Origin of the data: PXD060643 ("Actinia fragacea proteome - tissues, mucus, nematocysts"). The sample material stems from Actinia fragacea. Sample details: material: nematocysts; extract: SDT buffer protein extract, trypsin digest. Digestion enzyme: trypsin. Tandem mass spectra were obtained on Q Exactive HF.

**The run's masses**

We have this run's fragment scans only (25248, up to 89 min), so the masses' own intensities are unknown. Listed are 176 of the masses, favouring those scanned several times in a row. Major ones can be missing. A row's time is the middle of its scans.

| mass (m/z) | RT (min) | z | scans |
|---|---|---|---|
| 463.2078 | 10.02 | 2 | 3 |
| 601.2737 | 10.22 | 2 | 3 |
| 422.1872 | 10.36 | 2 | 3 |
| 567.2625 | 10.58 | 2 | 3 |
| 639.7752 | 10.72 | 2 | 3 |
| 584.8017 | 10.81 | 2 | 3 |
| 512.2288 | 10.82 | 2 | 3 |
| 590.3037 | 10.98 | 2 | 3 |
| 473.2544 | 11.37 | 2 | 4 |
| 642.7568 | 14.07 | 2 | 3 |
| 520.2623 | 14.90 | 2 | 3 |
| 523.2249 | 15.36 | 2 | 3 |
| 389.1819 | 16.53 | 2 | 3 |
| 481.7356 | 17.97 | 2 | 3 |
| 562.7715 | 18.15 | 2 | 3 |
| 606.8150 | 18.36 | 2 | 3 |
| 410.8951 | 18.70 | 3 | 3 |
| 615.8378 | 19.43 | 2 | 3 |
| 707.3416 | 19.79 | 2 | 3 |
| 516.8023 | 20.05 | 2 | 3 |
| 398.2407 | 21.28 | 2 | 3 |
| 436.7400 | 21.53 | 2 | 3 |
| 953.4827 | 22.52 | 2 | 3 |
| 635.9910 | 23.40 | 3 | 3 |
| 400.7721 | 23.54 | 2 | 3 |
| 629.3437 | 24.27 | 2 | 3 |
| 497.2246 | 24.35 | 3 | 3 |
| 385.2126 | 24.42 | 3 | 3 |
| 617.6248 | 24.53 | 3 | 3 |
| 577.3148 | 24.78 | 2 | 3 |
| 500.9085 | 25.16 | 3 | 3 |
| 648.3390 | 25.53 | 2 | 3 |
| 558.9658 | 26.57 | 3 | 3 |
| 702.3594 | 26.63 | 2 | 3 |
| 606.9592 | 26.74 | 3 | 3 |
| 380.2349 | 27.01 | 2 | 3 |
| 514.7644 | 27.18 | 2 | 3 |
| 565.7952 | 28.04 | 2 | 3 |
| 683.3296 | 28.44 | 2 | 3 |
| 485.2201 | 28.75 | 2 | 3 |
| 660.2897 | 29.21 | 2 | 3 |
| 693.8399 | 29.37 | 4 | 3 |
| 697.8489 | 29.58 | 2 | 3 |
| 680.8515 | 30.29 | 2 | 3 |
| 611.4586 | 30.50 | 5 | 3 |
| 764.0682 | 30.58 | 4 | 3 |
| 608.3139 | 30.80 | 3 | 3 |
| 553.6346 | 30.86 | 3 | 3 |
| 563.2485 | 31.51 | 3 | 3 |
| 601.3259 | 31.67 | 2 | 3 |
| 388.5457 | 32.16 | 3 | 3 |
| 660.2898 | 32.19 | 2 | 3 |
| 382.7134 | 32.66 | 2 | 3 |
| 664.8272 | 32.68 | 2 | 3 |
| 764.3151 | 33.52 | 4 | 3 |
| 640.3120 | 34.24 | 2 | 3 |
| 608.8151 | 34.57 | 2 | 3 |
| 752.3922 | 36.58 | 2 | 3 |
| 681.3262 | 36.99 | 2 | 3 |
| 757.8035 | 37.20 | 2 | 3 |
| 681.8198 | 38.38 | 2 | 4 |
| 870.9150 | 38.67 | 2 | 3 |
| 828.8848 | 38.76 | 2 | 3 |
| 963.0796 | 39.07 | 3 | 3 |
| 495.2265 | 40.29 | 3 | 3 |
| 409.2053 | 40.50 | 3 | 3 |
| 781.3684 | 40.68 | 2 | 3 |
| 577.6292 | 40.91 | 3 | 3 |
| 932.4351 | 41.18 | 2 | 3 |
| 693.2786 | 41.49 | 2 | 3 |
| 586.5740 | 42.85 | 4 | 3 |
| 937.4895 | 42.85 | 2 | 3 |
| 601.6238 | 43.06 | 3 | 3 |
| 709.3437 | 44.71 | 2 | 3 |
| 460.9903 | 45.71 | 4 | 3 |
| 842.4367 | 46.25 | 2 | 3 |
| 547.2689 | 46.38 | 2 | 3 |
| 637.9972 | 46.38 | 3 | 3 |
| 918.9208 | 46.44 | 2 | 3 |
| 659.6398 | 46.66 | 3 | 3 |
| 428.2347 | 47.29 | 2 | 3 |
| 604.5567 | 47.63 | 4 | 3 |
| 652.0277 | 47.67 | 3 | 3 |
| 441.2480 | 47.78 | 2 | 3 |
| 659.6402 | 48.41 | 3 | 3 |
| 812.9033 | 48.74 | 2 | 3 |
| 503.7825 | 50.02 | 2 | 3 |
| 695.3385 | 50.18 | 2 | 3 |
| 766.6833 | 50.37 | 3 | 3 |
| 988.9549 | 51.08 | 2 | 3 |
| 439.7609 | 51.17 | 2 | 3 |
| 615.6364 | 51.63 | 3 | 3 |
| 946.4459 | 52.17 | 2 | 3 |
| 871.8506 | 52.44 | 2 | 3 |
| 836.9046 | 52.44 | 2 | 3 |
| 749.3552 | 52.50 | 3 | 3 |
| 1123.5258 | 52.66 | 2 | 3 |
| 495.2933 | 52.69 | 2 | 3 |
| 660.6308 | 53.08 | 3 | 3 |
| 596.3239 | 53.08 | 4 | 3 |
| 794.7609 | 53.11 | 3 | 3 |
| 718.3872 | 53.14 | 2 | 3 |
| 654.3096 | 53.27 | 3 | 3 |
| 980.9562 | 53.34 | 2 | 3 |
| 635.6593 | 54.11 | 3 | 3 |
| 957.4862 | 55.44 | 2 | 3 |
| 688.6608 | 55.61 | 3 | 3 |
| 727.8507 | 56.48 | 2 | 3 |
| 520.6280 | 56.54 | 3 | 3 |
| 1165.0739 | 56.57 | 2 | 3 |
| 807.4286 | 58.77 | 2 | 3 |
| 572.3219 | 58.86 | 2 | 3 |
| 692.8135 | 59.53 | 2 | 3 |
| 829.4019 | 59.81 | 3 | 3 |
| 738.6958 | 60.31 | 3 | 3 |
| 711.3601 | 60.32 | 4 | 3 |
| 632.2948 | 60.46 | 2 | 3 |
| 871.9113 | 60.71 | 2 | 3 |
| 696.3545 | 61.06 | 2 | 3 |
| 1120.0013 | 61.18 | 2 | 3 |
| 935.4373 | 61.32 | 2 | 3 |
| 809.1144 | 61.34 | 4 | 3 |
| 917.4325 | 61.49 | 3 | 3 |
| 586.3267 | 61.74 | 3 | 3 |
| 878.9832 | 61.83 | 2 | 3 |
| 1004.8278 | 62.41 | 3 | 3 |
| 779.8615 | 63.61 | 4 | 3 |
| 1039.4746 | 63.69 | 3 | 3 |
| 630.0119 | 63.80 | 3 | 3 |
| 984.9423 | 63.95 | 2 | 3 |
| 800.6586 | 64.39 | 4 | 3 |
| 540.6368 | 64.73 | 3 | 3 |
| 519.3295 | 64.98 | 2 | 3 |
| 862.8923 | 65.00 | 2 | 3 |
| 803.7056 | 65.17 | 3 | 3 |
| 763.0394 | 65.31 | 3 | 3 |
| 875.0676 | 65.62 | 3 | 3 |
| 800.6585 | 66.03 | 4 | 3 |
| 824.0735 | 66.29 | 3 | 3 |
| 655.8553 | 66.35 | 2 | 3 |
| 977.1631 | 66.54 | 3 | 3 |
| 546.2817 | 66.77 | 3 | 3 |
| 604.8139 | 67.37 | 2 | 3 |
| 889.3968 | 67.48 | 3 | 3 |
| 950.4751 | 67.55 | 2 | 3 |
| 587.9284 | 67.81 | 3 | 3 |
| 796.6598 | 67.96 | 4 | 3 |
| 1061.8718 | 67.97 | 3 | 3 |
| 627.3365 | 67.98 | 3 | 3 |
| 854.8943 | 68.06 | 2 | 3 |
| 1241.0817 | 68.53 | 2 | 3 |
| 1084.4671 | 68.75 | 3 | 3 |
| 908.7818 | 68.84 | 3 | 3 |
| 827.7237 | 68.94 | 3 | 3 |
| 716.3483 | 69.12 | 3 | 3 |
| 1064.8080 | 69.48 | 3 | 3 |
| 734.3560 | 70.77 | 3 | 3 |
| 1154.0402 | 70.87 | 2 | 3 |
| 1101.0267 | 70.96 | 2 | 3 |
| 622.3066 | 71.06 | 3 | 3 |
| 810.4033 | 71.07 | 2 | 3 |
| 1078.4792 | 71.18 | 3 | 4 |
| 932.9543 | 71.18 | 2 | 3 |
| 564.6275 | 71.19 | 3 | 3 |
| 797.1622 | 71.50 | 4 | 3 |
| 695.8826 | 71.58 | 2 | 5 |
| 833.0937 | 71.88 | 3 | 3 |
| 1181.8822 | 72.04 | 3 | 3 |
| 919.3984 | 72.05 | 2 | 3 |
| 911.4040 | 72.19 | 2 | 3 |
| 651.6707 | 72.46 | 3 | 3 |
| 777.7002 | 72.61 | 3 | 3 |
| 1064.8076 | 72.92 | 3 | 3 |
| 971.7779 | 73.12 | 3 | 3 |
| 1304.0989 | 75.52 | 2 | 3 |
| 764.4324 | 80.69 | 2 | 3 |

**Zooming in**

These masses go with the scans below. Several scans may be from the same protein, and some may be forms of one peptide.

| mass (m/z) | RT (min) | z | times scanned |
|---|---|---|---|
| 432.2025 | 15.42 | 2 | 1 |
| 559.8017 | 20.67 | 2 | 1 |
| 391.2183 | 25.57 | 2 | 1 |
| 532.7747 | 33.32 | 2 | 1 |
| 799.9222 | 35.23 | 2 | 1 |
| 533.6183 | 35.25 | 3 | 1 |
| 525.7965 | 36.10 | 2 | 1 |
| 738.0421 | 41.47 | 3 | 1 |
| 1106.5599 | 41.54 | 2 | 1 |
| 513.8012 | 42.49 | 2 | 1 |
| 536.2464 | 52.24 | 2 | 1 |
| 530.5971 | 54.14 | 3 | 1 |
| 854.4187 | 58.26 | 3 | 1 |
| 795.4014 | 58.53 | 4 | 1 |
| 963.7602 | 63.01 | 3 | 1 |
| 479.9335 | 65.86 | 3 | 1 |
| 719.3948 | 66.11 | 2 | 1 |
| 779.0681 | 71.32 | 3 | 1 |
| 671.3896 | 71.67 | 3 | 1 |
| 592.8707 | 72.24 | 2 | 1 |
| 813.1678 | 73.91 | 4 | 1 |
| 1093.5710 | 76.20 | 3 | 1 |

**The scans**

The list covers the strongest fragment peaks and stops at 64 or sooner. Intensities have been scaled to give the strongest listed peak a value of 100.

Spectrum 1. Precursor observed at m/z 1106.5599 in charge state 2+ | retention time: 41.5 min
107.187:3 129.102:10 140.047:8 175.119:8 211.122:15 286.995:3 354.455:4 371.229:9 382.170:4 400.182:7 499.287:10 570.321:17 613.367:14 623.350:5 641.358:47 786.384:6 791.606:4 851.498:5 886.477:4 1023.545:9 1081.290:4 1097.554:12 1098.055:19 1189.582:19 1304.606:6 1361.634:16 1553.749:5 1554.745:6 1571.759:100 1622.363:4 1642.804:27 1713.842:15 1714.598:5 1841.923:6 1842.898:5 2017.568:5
What each peak is:
* 175.119 = y1 +R
* 886.477 = y7
* 1189.582 = y10 +SSE
* 1304.606 = y11 +D
* 1361.634 = y12 +G
* 1571.759 = y14 +PL
* 786.384 = y14^2
* 1642.804 = y15 +A
* 1713.842 = y16 +A
* 371.229 = b3 +KLE
* 499.287 = b5 +GA
* 570.321 = b6 +A
* 641.358 = b7 +A
* 851.498 = b9 +PL
* 1023.545 = b11 +GD
* 1554.745 = b16
* 1553.749 = y14-H2O
* 623.350 = b7-H2O
* 613.367 = a7
* 1097.554 = parent-H2O^2
* 1098.055 = parent-NH3^2
Proposed peptides:
1. KLEGAAAPLGDSSENNQLLER	99%

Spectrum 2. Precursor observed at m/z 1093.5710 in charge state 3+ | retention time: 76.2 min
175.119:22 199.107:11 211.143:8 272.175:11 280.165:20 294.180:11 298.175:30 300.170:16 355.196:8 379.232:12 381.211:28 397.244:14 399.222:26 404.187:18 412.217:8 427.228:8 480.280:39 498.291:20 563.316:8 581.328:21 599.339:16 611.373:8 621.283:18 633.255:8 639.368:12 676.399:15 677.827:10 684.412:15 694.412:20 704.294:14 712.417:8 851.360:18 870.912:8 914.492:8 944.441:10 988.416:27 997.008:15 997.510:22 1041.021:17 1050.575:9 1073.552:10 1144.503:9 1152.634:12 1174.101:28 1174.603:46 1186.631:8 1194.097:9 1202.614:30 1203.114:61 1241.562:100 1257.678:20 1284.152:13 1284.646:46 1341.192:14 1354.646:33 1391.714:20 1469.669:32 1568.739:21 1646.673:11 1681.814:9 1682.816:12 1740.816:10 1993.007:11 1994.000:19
What each peak is:
* 175.119 = y1 +R
* 404.187 = y3 +ND
* 633.255 = y5 +ND
* 704.294 = y6 +A
* 851.360 = y7 +F
* 988.416 = y8 +H
* 1144.503 = y10 +GV
* 1241.562 = y11 +P
* 621.283 = y11^2
* 1354.646 = y12 +L
* 677.827 = y12^2
* 1469.669 = y13 +D
* 1568.739 = y14 +V
* 1681.814 = y15 +L
* 1993.007 = y18 +PLT
* 997.008 = y18^2
* 1174.101 = y22^2
* 1202.614 = y23^2 +G
* 1284.152 = y24^2 +Y
* 199.107 = b2 +TP
* 298.175 = b3 +V
* 399.222 = b4 +T
* 498.291 = b5 +V
* 599.339 = b6 +T
* 712.417 = b7 +L
* 1194.097 = y23-NH3^2
* 280.165 = b3-H2O
* 381.211 = b4-H2O
* 480.280 = b5-H2O
* 581.328 = b6-H2O
* 694.412 = b7-H2O
* 914.492 = b9-H2O
* 211.143 = internal PL
* 355.196 = internal PGLS
* 397.244 = internal PVTV
* 611.373 = internal PVTVTL
* 639.368 = internal PLTLVD
* 997.510 = y18^2 M+1
* 1174.603 = y22^2 M+1
* 1203.114 = y23^2 M+1
* 1682.816 = y15 M+1
* 1994.000 = y18 M+1
Proposed peptides:
1. TPVTVTLYGPGLSPLTLVDLPGVHFANDNDR	99%

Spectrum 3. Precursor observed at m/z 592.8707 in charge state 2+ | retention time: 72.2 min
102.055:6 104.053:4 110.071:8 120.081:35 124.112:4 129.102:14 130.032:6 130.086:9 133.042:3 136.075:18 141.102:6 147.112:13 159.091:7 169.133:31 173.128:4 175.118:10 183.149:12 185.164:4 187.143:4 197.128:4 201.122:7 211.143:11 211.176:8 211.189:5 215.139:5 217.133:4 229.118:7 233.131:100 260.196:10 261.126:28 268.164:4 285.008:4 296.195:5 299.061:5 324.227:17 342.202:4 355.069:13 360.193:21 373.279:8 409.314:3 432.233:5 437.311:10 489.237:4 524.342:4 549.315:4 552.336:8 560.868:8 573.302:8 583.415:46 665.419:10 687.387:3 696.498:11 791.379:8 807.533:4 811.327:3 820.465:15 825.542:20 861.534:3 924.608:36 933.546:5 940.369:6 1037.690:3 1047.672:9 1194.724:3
What each peak is:
* 147.112 = y1 +K
* 260.196 = y2 +I
* 373.279 = y3 +L
* 583.415 = y5 +PL
* 696.498 = y6 +I
* 825.542 = y7 +E
* 924.608 = y8 +V
* 1037.690 = y9 +I
* 261.126 = b2 +M(+15.99)I
* 360.193 = b3 +V
* 489.237 = b4 +E
* 129.102 = y1-H2O
* 130.086 = y1-NH3
* 807.533 = y7-H2O
* 197.128 = b2-CH4SO
* 296.195 = b3-CH4SO
* 861.534 = b8-CH4SO
* 233.131 = a2
* 560.868 = parent-CH4SO^2
* 183.149 = internal IP-CO
* 201.122 = internal VE-CO
* 211.143 = internal IP
* 229.118 = internal VE
* 324.227 = internal IPL
* 342.202 = internal IVE
* 437.311 = internal IPLL
* 102.055 = E immonium
* 104.053 = M immonium
Proposed peptides:
1. M(+15.99)IVEIPLLIK	99%

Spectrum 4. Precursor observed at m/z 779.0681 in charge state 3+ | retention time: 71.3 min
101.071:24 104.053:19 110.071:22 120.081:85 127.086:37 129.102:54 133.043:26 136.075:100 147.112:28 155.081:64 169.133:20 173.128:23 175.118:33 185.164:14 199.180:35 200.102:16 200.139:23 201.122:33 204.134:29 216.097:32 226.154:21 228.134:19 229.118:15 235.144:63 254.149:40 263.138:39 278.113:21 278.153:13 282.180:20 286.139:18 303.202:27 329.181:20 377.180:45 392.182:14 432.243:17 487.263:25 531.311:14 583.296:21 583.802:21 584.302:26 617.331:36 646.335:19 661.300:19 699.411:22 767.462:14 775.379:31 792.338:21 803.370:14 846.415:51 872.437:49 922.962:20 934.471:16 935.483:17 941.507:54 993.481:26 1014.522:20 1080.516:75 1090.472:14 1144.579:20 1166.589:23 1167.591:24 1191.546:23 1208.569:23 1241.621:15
What each peak is:
* 147.112 = y1 +K
* 204.134 = y2 +G
* 303.202 = y3 +V
* 432.243 = y4 +E
* 531.311 = y5 +V
* 646.335 = y6 +D
* 775.379 = y7 +E
* 846.415 = y8 +A
* 993.481 = y9 +F
* 1080.516 = y10 +S
* 1208.569 = y11 +Q
* 767.462 = b7
* 1014.522 = b9 +C(+57.02)S
* 129.102 = y1-H2O
* 1191.546 = y11-NH3
* 169.133 = b3-H2O^2
* 199.180 = a2
* 286.139 = internal EVG
* 329.181 = internal SLQ
* 101.071 = Q immonium
* 120.081 = F immonium
* 133.043 = C(cam) immonium
Proposed peptides:
1. LLKDPSLC(+57.02)SLQSFAEDVEVGK	99%

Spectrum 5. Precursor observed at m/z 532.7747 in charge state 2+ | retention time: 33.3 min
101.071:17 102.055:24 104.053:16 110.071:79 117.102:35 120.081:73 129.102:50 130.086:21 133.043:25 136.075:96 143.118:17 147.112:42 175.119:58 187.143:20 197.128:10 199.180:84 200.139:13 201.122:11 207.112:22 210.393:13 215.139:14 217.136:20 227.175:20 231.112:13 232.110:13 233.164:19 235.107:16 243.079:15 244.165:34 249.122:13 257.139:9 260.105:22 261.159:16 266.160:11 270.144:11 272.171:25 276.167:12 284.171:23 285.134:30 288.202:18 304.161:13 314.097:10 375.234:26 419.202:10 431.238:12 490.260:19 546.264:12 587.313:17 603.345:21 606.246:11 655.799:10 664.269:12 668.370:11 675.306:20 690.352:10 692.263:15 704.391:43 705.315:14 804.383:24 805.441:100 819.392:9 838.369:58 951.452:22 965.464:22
What each peak is:
* 147.112 = y1 +K
* 284.171 = y2 +H
* 431.238 = y3 +F
* 546.264 = y4 +D
* 675.306 = y5 +E
* 838.369 = y6 +Y
* 951.452 = y7 +L
* 227.175 = b2 +LL
* 129.102 = y1-H2O
* 130.086 = y1-NH3
* 266.160 = y2-H2O
* 199.180 = a2
* 102.055 = E immonium
* 110.071 = H immonium
* 120.081 = F immonium
* 136.075 = Y immonium
Proposed peptides:
1. LLYEDFHK	99%

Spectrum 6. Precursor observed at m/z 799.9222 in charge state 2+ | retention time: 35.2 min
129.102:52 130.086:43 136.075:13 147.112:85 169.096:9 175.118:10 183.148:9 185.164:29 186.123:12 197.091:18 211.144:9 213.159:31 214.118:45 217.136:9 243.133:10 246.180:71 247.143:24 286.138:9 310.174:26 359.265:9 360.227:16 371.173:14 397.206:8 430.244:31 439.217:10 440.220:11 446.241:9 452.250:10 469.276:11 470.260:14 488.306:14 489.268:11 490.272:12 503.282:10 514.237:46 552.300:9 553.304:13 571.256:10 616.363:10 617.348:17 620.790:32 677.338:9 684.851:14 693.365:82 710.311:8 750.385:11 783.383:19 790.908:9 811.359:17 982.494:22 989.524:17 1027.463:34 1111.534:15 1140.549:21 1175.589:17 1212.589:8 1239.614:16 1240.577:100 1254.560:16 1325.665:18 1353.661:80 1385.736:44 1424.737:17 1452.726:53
What each peak is:
* 147.112 = y1 +K
* 246.180 = y2 +V
* 359.265 = y3 +I
* 488.306 = y4 +E
* 617.348 = y5 +E
* 989.524 = y8 +RTD
* 1175.589 = y10 +AD
* 693.365 = y12^2 +PL
* 750.385 = y13^2 +N
* 214.118 = b2 +VN
* 982.494 = b9
* 1111.534 = b10 +E
* 1240.577 = b11 +E
* 620.790 = b11^2
* 1353.661 = b12 +I
* 677.338 = b12^2
* 1452.726 = b13 +V
* 129.102 = y1-H2O
* 130.086 = y1-NH3
* 684.851 = y12-NH3^2
* 197.091 = b2-NH3
* 186.123 = a2
* 1212.589 = a11
* 1325.665 = a12
* 1424.737 = a13
* 790.908 = parent-H2O^2
* 183.148 = internal PL-CO
* 185.164 = internal IV-CO
* 211.144 = internal PL
* 213.159 = internal IV
* 243.133 = internal EI
* 397.206 = internal PLAD
* 553.304 = internal PLADR
Proposed peptides:
1. VNPLADRTDEEIVK	99%

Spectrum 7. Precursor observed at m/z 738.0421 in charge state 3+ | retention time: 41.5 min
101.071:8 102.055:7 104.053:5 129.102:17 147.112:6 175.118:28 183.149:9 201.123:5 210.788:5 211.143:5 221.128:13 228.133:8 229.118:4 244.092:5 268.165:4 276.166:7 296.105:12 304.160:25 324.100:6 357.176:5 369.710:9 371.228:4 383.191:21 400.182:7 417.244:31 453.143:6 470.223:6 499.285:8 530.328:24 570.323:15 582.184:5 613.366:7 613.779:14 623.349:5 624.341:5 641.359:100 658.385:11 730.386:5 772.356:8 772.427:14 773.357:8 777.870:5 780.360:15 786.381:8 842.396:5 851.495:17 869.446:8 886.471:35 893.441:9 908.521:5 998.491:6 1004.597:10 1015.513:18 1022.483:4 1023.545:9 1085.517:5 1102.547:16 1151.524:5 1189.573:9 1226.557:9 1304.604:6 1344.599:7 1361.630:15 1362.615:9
Same neutral mass as scan 1, in a different charge state and at about the same time. The peaks in common include that scan's b9, b11, y1, y7, y10, y11, y12 and y14^2.
What each peak is:
* 175.118 = y1 +R
* 304.160 = y2 +E
* 417.244 = y3 +L
* 530.328 = y4 +L
* 658.385 = y5 +Q
* 772.427 = y6 +N
* 886.471 = y7 +N
* 1015.513 = y8 +E
* 1102.547 = y9 +S
* 1189.573 = y10 +S
* 1304.604 = y11 +D
* 1361.630 = y12 +G
* 786.381 = y14^2 +PL
* 371.228 = b3 +KLE
* 499.285 = b5 +GA
* 570.323 = b6 +A
* 641.359 = b7 +A
* 369.710 = b8^2 +P
* 851.495 = b9 +L
* 908.521 = b10 +G
* 1023.545 = b11 +D
* 777.870 = b16^2
* 869.446 = y7-NH3
* 998.491 = y8-NH3
* 1085.517 = y9-NH3
* 1344.599 = y12-NH3
* 623.349 = b7-H2O
* 613.366 = a7
* 183.149 = internal PL-CO
* 211.143 = internal PL
* 244.092 = internal EN
* 268.165 = internal PLG
* 383.191 = internal PLGD
* 470.223 = internal PLGDS
* 101.071 = Q immonium
* 102.055 = E immonium
Proposed peptides:
1. KLEGAAAPLGDSSENNQLLER	99%

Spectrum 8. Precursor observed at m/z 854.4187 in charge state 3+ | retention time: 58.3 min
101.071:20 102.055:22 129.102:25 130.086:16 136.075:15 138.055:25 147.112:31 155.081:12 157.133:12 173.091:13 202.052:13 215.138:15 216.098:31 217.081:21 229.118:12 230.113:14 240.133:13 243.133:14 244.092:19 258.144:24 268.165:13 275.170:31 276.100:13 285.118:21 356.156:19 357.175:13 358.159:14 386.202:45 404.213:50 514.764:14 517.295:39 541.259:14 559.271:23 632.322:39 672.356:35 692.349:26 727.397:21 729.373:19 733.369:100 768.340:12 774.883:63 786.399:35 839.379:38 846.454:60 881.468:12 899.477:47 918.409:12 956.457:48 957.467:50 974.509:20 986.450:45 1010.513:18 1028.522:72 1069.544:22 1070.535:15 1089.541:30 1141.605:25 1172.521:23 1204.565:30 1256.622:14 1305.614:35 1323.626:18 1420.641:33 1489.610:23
What each peak is:
* 147.112 = y1 +K
* 275.170 = y2 +Q
* 404.213 = y3 +E
* 517.295 = y4 +I
* 632.322 = y5 +N(+0.98)
* 733.369 = y6 +T
* 846.454 = y7 +L
* 974.509 = y8 +Q
* 1089.541 = y9 +D
* 1204.565 = y10 +D
* 1305.614 = y11 +T
* 1420.641 = y12 +D
* 173.091 = b2 +AT
* 559.271 = b5 +EKE
* 672.356 = b6 +L
* 729.373 = b7 +G
* 786.399 = b8 +G
* 899.477 = b9 +L
* 1028.522 = b10 +E
* 514.764 = b10^2
* 1141.605 = b11 +L
* 1256.622 = b12 +D
* 129.102 = y1-H2O
* 130.086 = y1-NH3
* 258.144 = y2-NH3
* 386.202 = y3-H2O
* 155.081 = b2-H2O
* 541.259 = b5-H2O
* 881.468 = b9-H2O
* 1010.513 = b10-H2O
* 956.457 = b18-H2O^2
* 215.138 = internal LT
* 216.098 = internal DQ-CO
* 217.081 = internal DT
* 229.118 = internal LD
* 243.133 = internal EL
* 244.092 = internal DQ
* 357.175 = internal DQL
* 358.159 = internal ELD
* 101.071 = Q immonium
* 102.055 = E immonium
Proposed peptides:
1. ATEKELGGLELDTDDQLTN(+0.98)IEQK	99%

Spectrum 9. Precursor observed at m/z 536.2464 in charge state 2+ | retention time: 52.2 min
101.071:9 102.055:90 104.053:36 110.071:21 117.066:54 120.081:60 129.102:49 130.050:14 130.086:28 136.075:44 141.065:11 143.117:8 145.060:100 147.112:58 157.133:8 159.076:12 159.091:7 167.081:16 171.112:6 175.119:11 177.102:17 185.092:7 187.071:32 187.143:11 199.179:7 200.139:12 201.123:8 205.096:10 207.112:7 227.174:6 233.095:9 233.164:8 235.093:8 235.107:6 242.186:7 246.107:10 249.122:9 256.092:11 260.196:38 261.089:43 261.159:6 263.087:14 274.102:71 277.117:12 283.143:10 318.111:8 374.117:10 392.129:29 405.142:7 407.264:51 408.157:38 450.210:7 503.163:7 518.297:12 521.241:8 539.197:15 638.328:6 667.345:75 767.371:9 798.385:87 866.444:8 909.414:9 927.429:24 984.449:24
What each peak is:
* 147.112 = y1 +K
* 260.196 = y2 +L
* 407.264 = y3 +F
* 667.345 = y5 +ME
* 798.385 = y6 +M
* 927.429 = y7 +E
* 984.449 = y8 +G
* 145.060 = b2 +SG
* 274.102 = b3 +E
* 405.142 = b4 +M
* 129.102 = y1-H2O
* 130.086 = y1-NH3
* 242.186 = y2-H2O
* 518.297 = y4-H2O
* 909.414 = y7-H2O
* 256.092 = b3-H2O
* 117.066 = a2
* 246.107 = a3
* 159.076 = internal GE-CO
* 187.071 = internal GE
* 233.095 = internal EM-CO
* 233.164 = internal FL-CO
* 235.093 = internal MM-CO
* 249.122 = internal EF-CO
* 261.089 = internal EM
* 261.159 = internal FL
* 263.087 = internal MM
* 277.117 = internal EF
* 318.111 = internal GEM
* 374.117 = internal EMM-H2O
* 392.129 = internal EMM
* 408.157 = internal MEF
* 521.241 = internal MEFL
* 539.197 = internal MMEF
* 102.055 = E immonium
* 104.053 = M immonium
* 120.081 = F immonium
Proposed peptides:
1. SGEMMEFLK	99%

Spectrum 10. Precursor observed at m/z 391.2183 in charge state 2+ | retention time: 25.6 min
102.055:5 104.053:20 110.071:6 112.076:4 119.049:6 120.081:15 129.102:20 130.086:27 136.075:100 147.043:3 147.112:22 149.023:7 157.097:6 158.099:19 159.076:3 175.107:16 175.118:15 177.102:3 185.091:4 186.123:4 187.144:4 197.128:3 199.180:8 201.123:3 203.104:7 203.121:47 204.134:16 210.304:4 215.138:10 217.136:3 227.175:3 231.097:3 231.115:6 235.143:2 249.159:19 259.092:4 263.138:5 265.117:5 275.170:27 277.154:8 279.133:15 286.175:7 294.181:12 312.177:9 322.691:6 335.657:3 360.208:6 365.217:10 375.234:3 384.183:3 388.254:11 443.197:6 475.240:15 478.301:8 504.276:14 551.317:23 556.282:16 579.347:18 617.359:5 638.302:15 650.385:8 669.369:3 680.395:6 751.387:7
What each peak is:
* 147.112 = y1 +K
* 204.134 = y2 +G
* 275.170 = y3 +A
* 388.254 = y4 +L
* 551.317 = y5 +Y
* 650.385 = y6 +V
* 231.115 = b2 +MV
* 129.102 = y1-H2O
* 130.086 = y1-NH3
* 186.123 = y2-H2O
* 203.121 = a2
* 235.143 = internal VY-CO
* 249.159 = internal YL-CO
* 263.138 = internal VY
* 277.154 = internal YL
* 104.053 = M immonium
* 136.075 = Y immonium
Proposed peptides:
1. MVYLAGK	99%

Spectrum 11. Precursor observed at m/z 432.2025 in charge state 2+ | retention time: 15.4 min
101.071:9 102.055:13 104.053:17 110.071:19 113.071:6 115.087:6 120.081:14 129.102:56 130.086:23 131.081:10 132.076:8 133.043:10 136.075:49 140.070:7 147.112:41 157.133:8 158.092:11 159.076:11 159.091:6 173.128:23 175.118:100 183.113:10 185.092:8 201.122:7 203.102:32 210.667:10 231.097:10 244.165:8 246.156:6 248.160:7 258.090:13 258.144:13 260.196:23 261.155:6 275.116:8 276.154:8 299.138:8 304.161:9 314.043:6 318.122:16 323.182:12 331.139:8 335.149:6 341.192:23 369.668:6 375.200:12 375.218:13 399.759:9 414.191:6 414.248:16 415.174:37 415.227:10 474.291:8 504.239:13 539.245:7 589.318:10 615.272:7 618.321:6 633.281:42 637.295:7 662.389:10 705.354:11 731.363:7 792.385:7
What each peak is:
* 147.112 = y1 +K
* 260.196 = y2 +L
* 375.218 = y3 +D
* 474.291 = y4 +V
* 589.318 = y5 +D
* 129.102 = y1-H2O
* 130.086 = y1-NH3
* 133.043 = C(cam) immonium
Proposed peptides:
1. NC(+57.02)DVDLK	90%

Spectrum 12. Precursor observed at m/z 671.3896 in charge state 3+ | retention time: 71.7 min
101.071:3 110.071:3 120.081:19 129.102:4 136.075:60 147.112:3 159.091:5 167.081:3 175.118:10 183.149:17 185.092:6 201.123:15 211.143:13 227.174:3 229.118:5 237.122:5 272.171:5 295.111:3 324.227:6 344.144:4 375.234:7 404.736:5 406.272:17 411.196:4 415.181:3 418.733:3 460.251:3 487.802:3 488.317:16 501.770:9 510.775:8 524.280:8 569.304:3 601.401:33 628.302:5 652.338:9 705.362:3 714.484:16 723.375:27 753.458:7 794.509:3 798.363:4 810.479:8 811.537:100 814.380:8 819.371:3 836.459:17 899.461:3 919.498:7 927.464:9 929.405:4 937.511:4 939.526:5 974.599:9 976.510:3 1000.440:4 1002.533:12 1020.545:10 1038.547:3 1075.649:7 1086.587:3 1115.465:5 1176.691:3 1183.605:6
What each peak is:
* 175.118 = y1 +R
* 375.234 = y3 +SL
* 488.317 = y4 +L
* 601.401 = y5 +L
* 714.484 = y6 +I
* 811.537 = y7 +P
* 406.272 = y7^2
* 974.599 = y8 +Y
* 487.802 = y8^2
* 1075.649 = y9 +T
* 1176.691 = y10 +T
* 411.196 = b4
* 524.280 = b5 +L
* 652.338 = b6 +Q
* 723.375 = b7 +A
* 836.459 = b8 +L
* 418.733 = b8^2
* 937.511 = b9 +T
* 1038.547 = b10 +T
* 794.509 = y7-NH3
* 705.362 = b7-H2O
* 919.498 = b9-H2O
* 460.251 = b9-H2O^2
* 1020.545 = b10-H2O
* 510.775 = b10-H2O^2
* 1183.605 = b11-H2O
* 183.149 = internal PI-CO
* 201.123 = internal LS
* 211.143 = internal PI
* 227.174 = internal IL
* 324.227 = internal PIL
* 101.071 = Q immonium
* 110.071 = H immonium
* 136.075 = Y immonium
Proposed peptides:
1. TATHLQALTTYPILLSLR	99%

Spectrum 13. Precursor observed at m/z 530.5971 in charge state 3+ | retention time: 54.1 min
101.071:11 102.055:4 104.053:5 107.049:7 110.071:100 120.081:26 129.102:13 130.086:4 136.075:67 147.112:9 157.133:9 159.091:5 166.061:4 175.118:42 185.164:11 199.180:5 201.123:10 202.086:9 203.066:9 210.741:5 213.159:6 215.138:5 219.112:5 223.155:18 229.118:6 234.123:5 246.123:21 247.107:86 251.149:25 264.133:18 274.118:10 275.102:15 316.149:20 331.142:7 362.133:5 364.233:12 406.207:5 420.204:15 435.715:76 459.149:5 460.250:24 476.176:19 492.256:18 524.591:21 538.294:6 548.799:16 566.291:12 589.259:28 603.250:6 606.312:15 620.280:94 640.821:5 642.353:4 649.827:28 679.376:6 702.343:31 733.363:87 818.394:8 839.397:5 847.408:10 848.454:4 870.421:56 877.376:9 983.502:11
What each peak is:
* 175.118 = y1 +R
* 460.250 = y4 +GID
* 620.280 = y5 +C(+57.02)
* 733.363 = y6 +I
* 870.421 = y7 +H
* 435.715 = y7^2
* 983.502 = y8 +L
* 492.256 = y8^2
* 548.799 = y9^2 +L
* 606.312 = y10^2 +D
* 649.827 = y11^2 +S
* 603.250 = y5-NH3
* 640.821 = y11-H2O^2
* 274.118 = b2-H2O
* 275.102 = b2-NH3
* 362.133 = b3-NH3
* 476.176 = b4-H2O
* 589.259 = b5-H2O
* 702.343 = b6-H2O
* 839.397 = b7-H2O
* 420.204 = b7-H2O^2
* 101.071 = a1
* 264.133 = a2
* 524.591 = parent-H2O^3
* 201.123 = internal DL-CO
* 203.066 = internal SD
* 223.155 = internal LH-CO
* 229.118 = internal DL
* 251.149 = internal LH
* 316.149 = internal SDL
* 331.142 = internal IC(+57.02)G
* 364.233 = internal LLH
* 110.071 = H immonium
* 136.075 = Y immonium
Proposed peptides:
1. QYSDLLHIC(+57.02)GIDR	99%

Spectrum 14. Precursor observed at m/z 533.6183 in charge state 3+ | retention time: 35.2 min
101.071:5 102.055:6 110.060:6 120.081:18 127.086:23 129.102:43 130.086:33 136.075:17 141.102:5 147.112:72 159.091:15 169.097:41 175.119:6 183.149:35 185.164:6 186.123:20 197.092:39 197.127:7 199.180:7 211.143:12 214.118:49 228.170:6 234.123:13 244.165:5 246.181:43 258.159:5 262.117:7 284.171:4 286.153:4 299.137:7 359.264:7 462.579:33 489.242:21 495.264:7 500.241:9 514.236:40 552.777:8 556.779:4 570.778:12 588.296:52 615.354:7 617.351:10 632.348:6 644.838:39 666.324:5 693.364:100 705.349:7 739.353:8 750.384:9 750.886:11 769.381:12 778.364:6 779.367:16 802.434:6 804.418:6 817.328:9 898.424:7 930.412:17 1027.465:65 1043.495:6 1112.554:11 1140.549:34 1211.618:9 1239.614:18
The same neutral mass as scan 6, at another charge and at about the same time. The peaks in common include that scan's b2, y1, y2, y3, y5, y12^2 and y13^2.
What each peak is:
* 147.112 = y1 +K
* 246.181 = y2 +V
* 359.264 = y3 +I
* 617.351 = y5 +EE
* 495.264 = y8^2 +RTD
* 552.777 = y9^2 +D
* 588.296 = y10^2 +A
* 644.838 = y11^2 +L
* 693.364 = y12^2 +P
* 462.579 = y12^3
* 750.384 = y13^2 +N
* 214.118 = b2 +VN
* 129.102 = y1-H2O
* 130.086 = y1-NH3
* 228.170 = y2-H2O
* 197.092 = b2-NH3
* 186.123 = a2
* 183.149 = internal PL-CO
* 211.143 = internal PL
* 102.055 = E immonium
* 750.886 = y13^2 M+1
Proposed peptides:
1. VNPLADRTDEEIVK	99%

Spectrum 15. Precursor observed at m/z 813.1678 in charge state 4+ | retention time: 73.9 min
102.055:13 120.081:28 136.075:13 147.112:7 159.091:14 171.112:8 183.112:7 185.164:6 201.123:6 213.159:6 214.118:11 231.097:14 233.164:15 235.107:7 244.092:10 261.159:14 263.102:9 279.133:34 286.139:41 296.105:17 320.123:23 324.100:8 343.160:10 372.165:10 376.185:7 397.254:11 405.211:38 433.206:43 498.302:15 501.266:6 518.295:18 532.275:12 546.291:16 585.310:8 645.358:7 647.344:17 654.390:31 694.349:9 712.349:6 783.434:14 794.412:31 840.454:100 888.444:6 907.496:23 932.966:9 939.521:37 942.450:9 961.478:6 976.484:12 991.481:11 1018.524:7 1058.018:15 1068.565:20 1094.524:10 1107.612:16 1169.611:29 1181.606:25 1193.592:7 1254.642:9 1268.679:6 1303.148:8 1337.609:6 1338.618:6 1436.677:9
What each peak is:
* 147.112 = y1 +K
* 397.254 = y3 +HL
* 498.302 = y4 +T
* 654.390 = y6 +GV
* 783.434 = y7 +E
* 840.454 = y8 +G
* 939.521 = y9 +V
* 1068.565 = y10 +E
* 932.966 = y18^2
* 961.478 = y19^2 +G
* 1181.606 = y23^2
* 1303.148 = y25^2 +NE
* 171.112 = b2 +IG
* 286.139 = b3 +D
* 433.206 = b4 +F
* 546.291 = b5 +I
* 645.358 = b6 +V
* 888.444 = b8 +NE
* 405.211 = a4
* 518.295 = a5
* 183.112 = internal VT-H2O
* 185.164 = internal IV-CO
* 201.123 = internal VT
* 213.159 = internal IV
* 214.118 = internal VN
* 231.097 = internal E(+14.02)S
* 233.164 = internal FI-CO
* 235.107 = internal DF-CO
* 244.092 = internal NE
* 261.159 = internal FI
* 263.102 = internal DF
* 320.123 = internal GDF
* 343.160 = internal VNE
* 376.185 = internal DFI
* 102.055 = E immonium
* 120.081 = F immonium
Proposed peptides:
1. IGDFIVNEPMVLGH(+15.99)E(+14.02)SSGVVAEVGEGVTHLK	30%

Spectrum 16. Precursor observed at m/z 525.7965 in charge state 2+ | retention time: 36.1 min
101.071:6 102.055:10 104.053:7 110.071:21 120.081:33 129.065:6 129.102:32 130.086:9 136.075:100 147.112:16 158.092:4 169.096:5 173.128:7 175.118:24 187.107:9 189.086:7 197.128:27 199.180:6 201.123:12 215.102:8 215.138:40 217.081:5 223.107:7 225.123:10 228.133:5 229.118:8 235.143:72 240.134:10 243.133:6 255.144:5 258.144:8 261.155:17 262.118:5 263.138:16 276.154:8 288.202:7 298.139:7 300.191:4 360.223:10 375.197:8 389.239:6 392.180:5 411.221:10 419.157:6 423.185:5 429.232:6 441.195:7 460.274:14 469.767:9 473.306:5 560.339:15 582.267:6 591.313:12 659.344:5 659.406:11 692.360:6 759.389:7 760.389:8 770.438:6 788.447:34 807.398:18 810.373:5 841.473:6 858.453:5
What each peak is:
* 147.112 = y1 +K
* 261.155 = y2 +N
* 360.223 = y3 +V
* 473.306 = y4 +L
* 560.339 = y5 +S
* 659.406 = y6 +V
* 788.447 = y7 +E
* 263.138 = b2 +YV
* 392.180 = b3 +E
* 129.102 = y1-H2O
* 130.086 = y1-NH3
* 770.438 = y7-H2O
* 235.143 = a2
* 300.191 = internal VSL
* 429.232 = internal EVSL
* 102.055 = E immonium
* 136.075 = Y immonium
Proposed peptides:
1. YVEVSLVNK	99%

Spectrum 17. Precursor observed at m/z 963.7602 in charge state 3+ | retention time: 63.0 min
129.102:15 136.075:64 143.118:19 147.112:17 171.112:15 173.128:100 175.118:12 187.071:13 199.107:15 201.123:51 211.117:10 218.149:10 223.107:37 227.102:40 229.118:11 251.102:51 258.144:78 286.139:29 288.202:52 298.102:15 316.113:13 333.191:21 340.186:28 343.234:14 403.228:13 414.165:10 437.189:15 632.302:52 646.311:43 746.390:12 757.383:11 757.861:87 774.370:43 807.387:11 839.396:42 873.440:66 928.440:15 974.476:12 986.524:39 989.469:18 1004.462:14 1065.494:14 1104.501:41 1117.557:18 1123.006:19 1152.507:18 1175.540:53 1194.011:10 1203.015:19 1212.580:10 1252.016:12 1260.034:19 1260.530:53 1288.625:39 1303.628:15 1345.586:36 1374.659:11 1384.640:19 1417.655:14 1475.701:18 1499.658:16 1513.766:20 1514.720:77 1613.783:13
What each peak is:
* 175.118 = y1 +R
* 288.202 = y2 +L
* 403.228 = y3 +D
* 646.311 = y6 +GAD
* 774.370 = y7 +Q
* 873.440 = y8 +V
* 986.524 = y9 +I
* 1374.659 = y12 +C(+57.02)EV
* 1475.701 = y13 +T
* 1260.034 = y21^2
* 201.123 = b2 +SL
* 258.144 = b3 +G
* 1194.011 = y20-NH3^2
* 173.128 = a2
* 1260.530 = y21^2 M+1
Proposed peptides:
1. SLGLDC(+57.02)DC(+57.02)QDLHTC(+57.02)EVIVQGADDLR	90%
Probable second peptide in the scan: GEVEPLWIYEHVEEAK/2 at m/z 964.47, with y1 147.112, b2 187.071, y2 218.149, b3 286.139, y8 1004.462, y10 1303.628, y12 1513.766

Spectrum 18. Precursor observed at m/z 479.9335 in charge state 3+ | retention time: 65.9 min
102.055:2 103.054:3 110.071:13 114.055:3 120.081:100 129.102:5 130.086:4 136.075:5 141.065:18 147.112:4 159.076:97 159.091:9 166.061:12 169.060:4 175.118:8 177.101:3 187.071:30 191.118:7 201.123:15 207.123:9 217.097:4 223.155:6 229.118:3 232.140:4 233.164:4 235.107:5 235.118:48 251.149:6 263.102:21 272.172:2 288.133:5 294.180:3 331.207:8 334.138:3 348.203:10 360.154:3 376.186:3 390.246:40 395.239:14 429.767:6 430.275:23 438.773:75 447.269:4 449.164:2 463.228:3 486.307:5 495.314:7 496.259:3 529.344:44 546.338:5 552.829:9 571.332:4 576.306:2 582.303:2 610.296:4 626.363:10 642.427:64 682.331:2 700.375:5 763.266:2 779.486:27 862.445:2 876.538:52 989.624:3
What each peak is:
* 175.118 = y1 +R
* 232.140 = y2 +G
* 331.207 = y3 +V
* 430.275 = y4 +V
* 529.344 = y5 +V
* 642.427 = y6 +L
* 779.486 = y7 +H
* 390.246 = y7^2
* 876.538 = y8 +P
* 438.773 = y8^2
* 989.624 = y9 +I
* 495.314 = y9^2
* 552.829 = y10^2 +D
* 626.363 = y11^2 +F
* 187.071 = b2 +DA
* 334.138 = b3 +F
* 449.164 = b4 +D
* 169.060 = b2-H2O
* 159.076 = a2
* 201.123 = internal DI-CO
* 207.123 = internal PH-CO
* 223.155 = internal HL-CO
* 229.118 = internal DI
* 235.107 = internal FD-CO
* 235.118 = internal PH
* 251.149 = internal HL
* 263.102 = internal FD
* 348.203 = internal IPH
* 376.186 = internal FDI
* 447.269 = internal PHLV
* 463.228 = internal DIPH
* 546.338 = internal PHLVV
* 110.071 = H immonium
* 120.081 = F immonium
Proposed peptides:
1. DAFDIPHLVVVGR	99%

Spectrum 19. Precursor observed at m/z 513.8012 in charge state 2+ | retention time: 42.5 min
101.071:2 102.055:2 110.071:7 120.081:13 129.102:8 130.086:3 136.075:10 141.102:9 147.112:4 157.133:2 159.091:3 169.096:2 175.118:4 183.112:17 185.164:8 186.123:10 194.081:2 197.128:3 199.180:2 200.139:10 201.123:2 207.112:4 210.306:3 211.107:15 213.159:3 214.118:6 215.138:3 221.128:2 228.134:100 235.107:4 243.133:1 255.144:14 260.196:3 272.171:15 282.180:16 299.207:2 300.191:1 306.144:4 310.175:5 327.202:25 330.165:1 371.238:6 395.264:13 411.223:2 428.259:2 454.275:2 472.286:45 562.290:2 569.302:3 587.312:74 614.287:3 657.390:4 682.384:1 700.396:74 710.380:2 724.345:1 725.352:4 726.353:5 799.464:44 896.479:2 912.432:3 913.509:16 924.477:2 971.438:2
What each peak is:
* 175.118 = y1 +R
* 272.171 = y2 +P
* 371.238 = y3 +V
* 472.286 = y4 +T
* 587.312 = y5 +D
* 700.396 = y6 +I
* 799.464 = y7 +V
* 913.509 = y8 +N
* 228.134 = b2 +LN
* 327.202 = b3 +V
* 255.144 = y2-NH3
* 454.275 = y4-H2O
* 569.302 = y5-H2O
* 682.384 = y6-H2O
* 896.479 = y8-NH3
* 211.107 = b2-NH3
* 310.175 = b3-NH3
* 200.139 = a2
* 299.207 = a3
* 183.112 = internal TV-H2O
* 185.164 = internal VI-CO
* 186.123 = internal NV-CO
* 197.128 = internal VP
* 201.123 = internal TV
* 213.159 = internal VI
* 214.118 = internal NV
* 330.165 = internal IDT
Proposed peptides:
1. LNVIDTVPR	99%

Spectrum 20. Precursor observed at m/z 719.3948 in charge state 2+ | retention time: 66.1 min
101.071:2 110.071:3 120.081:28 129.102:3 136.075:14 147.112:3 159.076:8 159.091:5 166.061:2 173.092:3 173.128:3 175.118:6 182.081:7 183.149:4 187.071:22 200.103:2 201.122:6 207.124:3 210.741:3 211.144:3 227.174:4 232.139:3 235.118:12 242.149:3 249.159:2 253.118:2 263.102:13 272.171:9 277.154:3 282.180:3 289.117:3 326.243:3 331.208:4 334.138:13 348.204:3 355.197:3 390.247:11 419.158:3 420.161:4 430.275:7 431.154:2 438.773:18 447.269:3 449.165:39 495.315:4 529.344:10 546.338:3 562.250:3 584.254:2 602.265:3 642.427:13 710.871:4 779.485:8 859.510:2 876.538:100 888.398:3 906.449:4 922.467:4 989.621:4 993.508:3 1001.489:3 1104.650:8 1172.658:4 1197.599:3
Same neutral mass as scan 18, in a different charge state and at about the same time. Shared peaks include that scan's y5, y6, y7, y7^2, y8, y8^2, y9 and y9^2.
What each peak is:
* 175.118 = y1 +R
* 232.139 = y2 +G
* 331.208 = y3 +V
* 430.275 = y4 +V
* 529.344 = y5 +V
* 642.427 = y6 +L
* 779.485 = y7 +H
* 390.247 = y7^2
* 876.538 = y8 +P
* 438.773 = y8^2
* 989.621 = y9 +I
* 495.315 = y9^2
* 1104.650 = y10 +D
* 187.071 = b2 +DA
* 334.138 = b3 +F
* 449.165 = b4 +D
* 562.250 = b5 +I
* 859.510 = y8-NH3
* 431.154 = b4-H2O
* 159.076 = a2
* 183.149 = internal IP-CO
* 207.124 = internal PH-CO
* 211.144 = internal IP
* 235.118 = internal PH
* 263.102 = internal FD
* 348.204 = internal IPH
* 447.269 = internal PHLV
* 546.338 = internal PHLVV
* 110.071 = H immonium
* 120.081 = F immonium
Proposed peptides:
1. DAFDIPHLVVVGR	99%

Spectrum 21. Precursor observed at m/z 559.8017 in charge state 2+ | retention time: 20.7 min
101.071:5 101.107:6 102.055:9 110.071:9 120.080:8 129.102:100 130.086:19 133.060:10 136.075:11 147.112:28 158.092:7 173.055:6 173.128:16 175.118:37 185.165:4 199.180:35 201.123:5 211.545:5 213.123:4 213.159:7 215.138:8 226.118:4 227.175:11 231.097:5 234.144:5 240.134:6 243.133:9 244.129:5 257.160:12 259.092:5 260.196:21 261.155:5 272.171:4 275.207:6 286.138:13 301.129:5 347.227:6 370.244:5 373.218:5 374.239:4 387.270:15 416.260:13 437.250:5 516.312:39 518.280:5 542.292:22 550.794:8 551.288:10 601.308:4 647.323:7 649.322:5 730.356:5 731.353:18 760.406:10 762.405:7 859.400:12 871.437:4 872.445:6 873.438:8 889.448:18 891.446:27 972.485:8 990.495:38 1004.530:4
What each peak is:
* 147.112 = y1 +K
* 260.196 = y2 +L
* 518.280 = y4 +EE
* 647.323 = y5 +E
* 760.406 = y6 +L
* 889.448 = y7 +E
* 990.495 = y8 +T
* 730.356 = b6
* 859.400 = b7 +E
* 972.485 = b8 +L
* 129.102 = y1-H2O
* 130.086 = y1-NH3
* 871.437 = y7-H2O
* 213.123 = b2-NH3
* 101.107 = a1
* 550.794 = parent-H2O^2
* 551.288 = parent-NH3^2
* 102.055 = E immonium
Proposed peptides:
1. KTELEEELK	99%

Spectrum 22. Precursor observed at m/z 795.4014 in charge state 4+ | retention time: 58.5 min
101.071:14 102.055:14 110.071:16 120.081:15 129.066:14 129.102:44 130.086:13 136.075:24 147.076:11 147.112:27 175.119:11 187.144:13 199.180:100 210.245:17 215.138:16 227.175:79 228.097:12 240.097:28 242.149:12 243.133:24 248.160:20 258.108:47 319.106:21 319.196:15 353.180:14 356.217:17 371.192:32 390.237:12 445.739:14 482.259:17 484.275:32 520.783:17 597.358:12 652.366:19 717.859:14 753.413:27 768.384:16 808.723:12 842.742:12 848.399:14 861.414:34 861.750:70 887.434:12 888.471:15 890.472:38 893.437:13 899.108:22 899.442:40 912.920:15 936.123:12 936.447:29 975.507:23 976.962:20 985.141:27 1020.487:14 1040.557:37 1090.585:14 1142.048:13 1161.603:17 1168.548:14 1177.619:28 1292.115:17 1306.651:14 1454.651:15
What each peak is:
* 147.112 = y1 +K
* 248.160 = y2 +T
* 319.196 = y3 +A
* 482.259 = y4 +Y
* 652.366 = y6 +GI
* 753.413 = y7 +T
* 890.472 = y8 +H
* 445.739 = y8^2
* 1090.585 = y10 +SI
* 1177.619 = y11 +S
* 1306.651 = y12 +E
* 717.859 = y14^2 +GA
* 768.384 = y15^2 +T
* 848.399 = y16^2 +C(+57.02)
* 912.920 = y17^2 +E
* 808.723 = y23^3
* 861.414 = y25^3 +GT
* 899.108 = y26^3 +L
* 227.175 = b2 +IL
* 356.217 = b3 +E
* 484.275 = b4 +Q
* 597.358 = b5 +L
* 129.102 = y1-H2O
* 130.086 = y1-NH3
* 1168.548 = y22-NH3^2
* 199.180 = a2
* 129.066 = internal GA
* 187.144 = internal TI-CO
* 215.138 = internal TI
* 240.097 = internal EQ-H2O
* 242.149 = internal QL
* 243.133 = internal LE
* 258.108 = internal EQ
* 319.106 = internal C(+57.02)TG
* 353.180 = internal LEQ-H2O
* 371.192 = internal LEQ
* 101.071 = Q immonium
* 102.055 = E immonium
* 110.071 = H immonium
* 136.075 = Y immonium
* 861.750 = y25^3 M+1
* 899.442 = y26^3 M+1
Proposed peptides:
1. ILEQLGTAADKTIEC(+57.02)TGAESSIHTGIYATK	99%

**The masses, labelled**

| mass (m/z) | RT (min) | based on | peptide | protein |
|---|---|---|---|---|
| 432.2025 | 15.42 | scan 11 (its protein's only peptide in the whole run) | NC(+57.02)DVDLK | Macrophage-expressed gene 1 protein-like (A0A6P8IZG6) (rests on one peptide) |
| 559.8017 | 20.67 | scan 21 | KTELEEELK | Dynamin-related protein DNM1-like (A0A6P8I472) |
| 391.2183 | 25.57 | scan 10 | MVYLAGK | Coronin (A0A6P8H302) |
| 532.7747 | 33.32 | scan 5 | LLYEDFHK | Dynamin-related protein DNM1-like (A0A6P8I472) |
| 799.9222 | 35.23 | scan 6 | VNPLADRTDEEIVK | Dynamin-related protein DNM1-like (A0A6P8I472) |
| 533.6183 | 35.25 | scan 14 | VNPLADRTDEEIVK | Dynamin-related protein DNM1-like (A0A6P8I472) |
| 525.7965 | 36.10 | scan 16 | YVEVSLVNK | Dynamin-related protein DNM1-like (A0A6P8I472) |
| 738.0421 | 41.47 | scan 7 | KLEGAAAPLGDSSENNQLLER | Dynamin-related protein DNM1-like (A0A6P8I472) |
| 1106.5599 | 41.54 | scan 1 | KLEGAAAPLGDSSENNQLLER | Dynamin-related protein DNM1-like (A0A6P8I472) |
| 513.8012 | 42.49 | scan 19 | LNVIDTVPR | Dynamin-related protein DNM1-like (A0A6P8I472) |
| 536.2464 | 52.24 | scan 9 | SGEMMEFLK | Dynamin-related protein DNM1-like (A0A6P8I472) |
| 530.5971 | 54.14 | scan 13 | QYSDLLHIC(+57.02)GIDR | Dynamin-related protein DNM1-like (A0A6P8I472) |
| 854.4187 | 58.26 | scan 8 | ATEKELGGLELDTDDQLTN(+0.98)IEQK | Tropomyosin-2-like (A0A6P8H2K8) |
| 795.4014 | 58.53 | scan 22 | ILEQLGTAADKTIEC(+57.02)TGAESSIHTGIYATK | Sorbitol dehydrogenase (A0A6P8HKA1) |
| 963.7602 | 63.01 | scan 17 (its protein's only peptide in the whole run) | SLGLDC(+57.02)DC(+57.02)QDLHTC(+57.02)EVIVQGADDLR | Glutathione S-transferase-like (A0A6P8HP51) (rests on one peptide) |
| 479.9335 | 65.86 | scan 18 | DAFDIPHLVVVGR | Dynamin-related protein DNM1-like (A0A6P8I472) |
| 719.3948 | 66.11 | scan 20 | DAFDIPHLVVVGR | Dynamin-related protein DNM1-like (A0A6P8I472) |
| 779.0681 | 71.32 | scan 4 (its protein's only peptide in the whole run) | LLKDPSLC(+57.02)SLQSFAEDVEVGK | Glycoprotein-N-acetylgalactosamine 3-beta-galactosyltransferase 1 (A0A6P8IVP2) (rests on one peptide) |
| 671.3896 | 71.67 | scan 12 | TATHLQALTTYPILLSLR | Dynamin-related protein DNM1-like (A0A6P8I472) |
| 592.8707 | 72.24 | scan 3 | M(+15.99)IVEIPLLIK | Dynamin-related protein DNM1-like (A0A6P8I472) |
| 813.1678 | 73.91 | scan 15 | IGDFIVNEPMVLGH(+15.99)E(+14.02)SSGVVAEVGEGVTHLK (only a guess) | Sorbitol dehydrogenase (A0A6P8HKA1), if the peptide is right |
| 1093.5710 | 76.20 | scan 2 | TPVTVTLYGPGLSPLTLVDLPGVHFANDNDR | Dynamin-related protein DNM1-like (A0A6P8I472) |

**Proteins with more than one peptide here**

- Scans 1, 2, 3, 5, 6, 7, 9, 12, 13, 14, 16, 18, 19, 20 and 21: 12 peptides of Dynamin-related protein DNM1-like (LOC116298052, A0A6P8I472, Actinia tenebrosa). These scans cover residues 40-52, 77-94, 145-175, 293-305, 318-327, 333-341, 401-414, 418-446, 503-511, 627-635 and 655-663 of its 708 residues.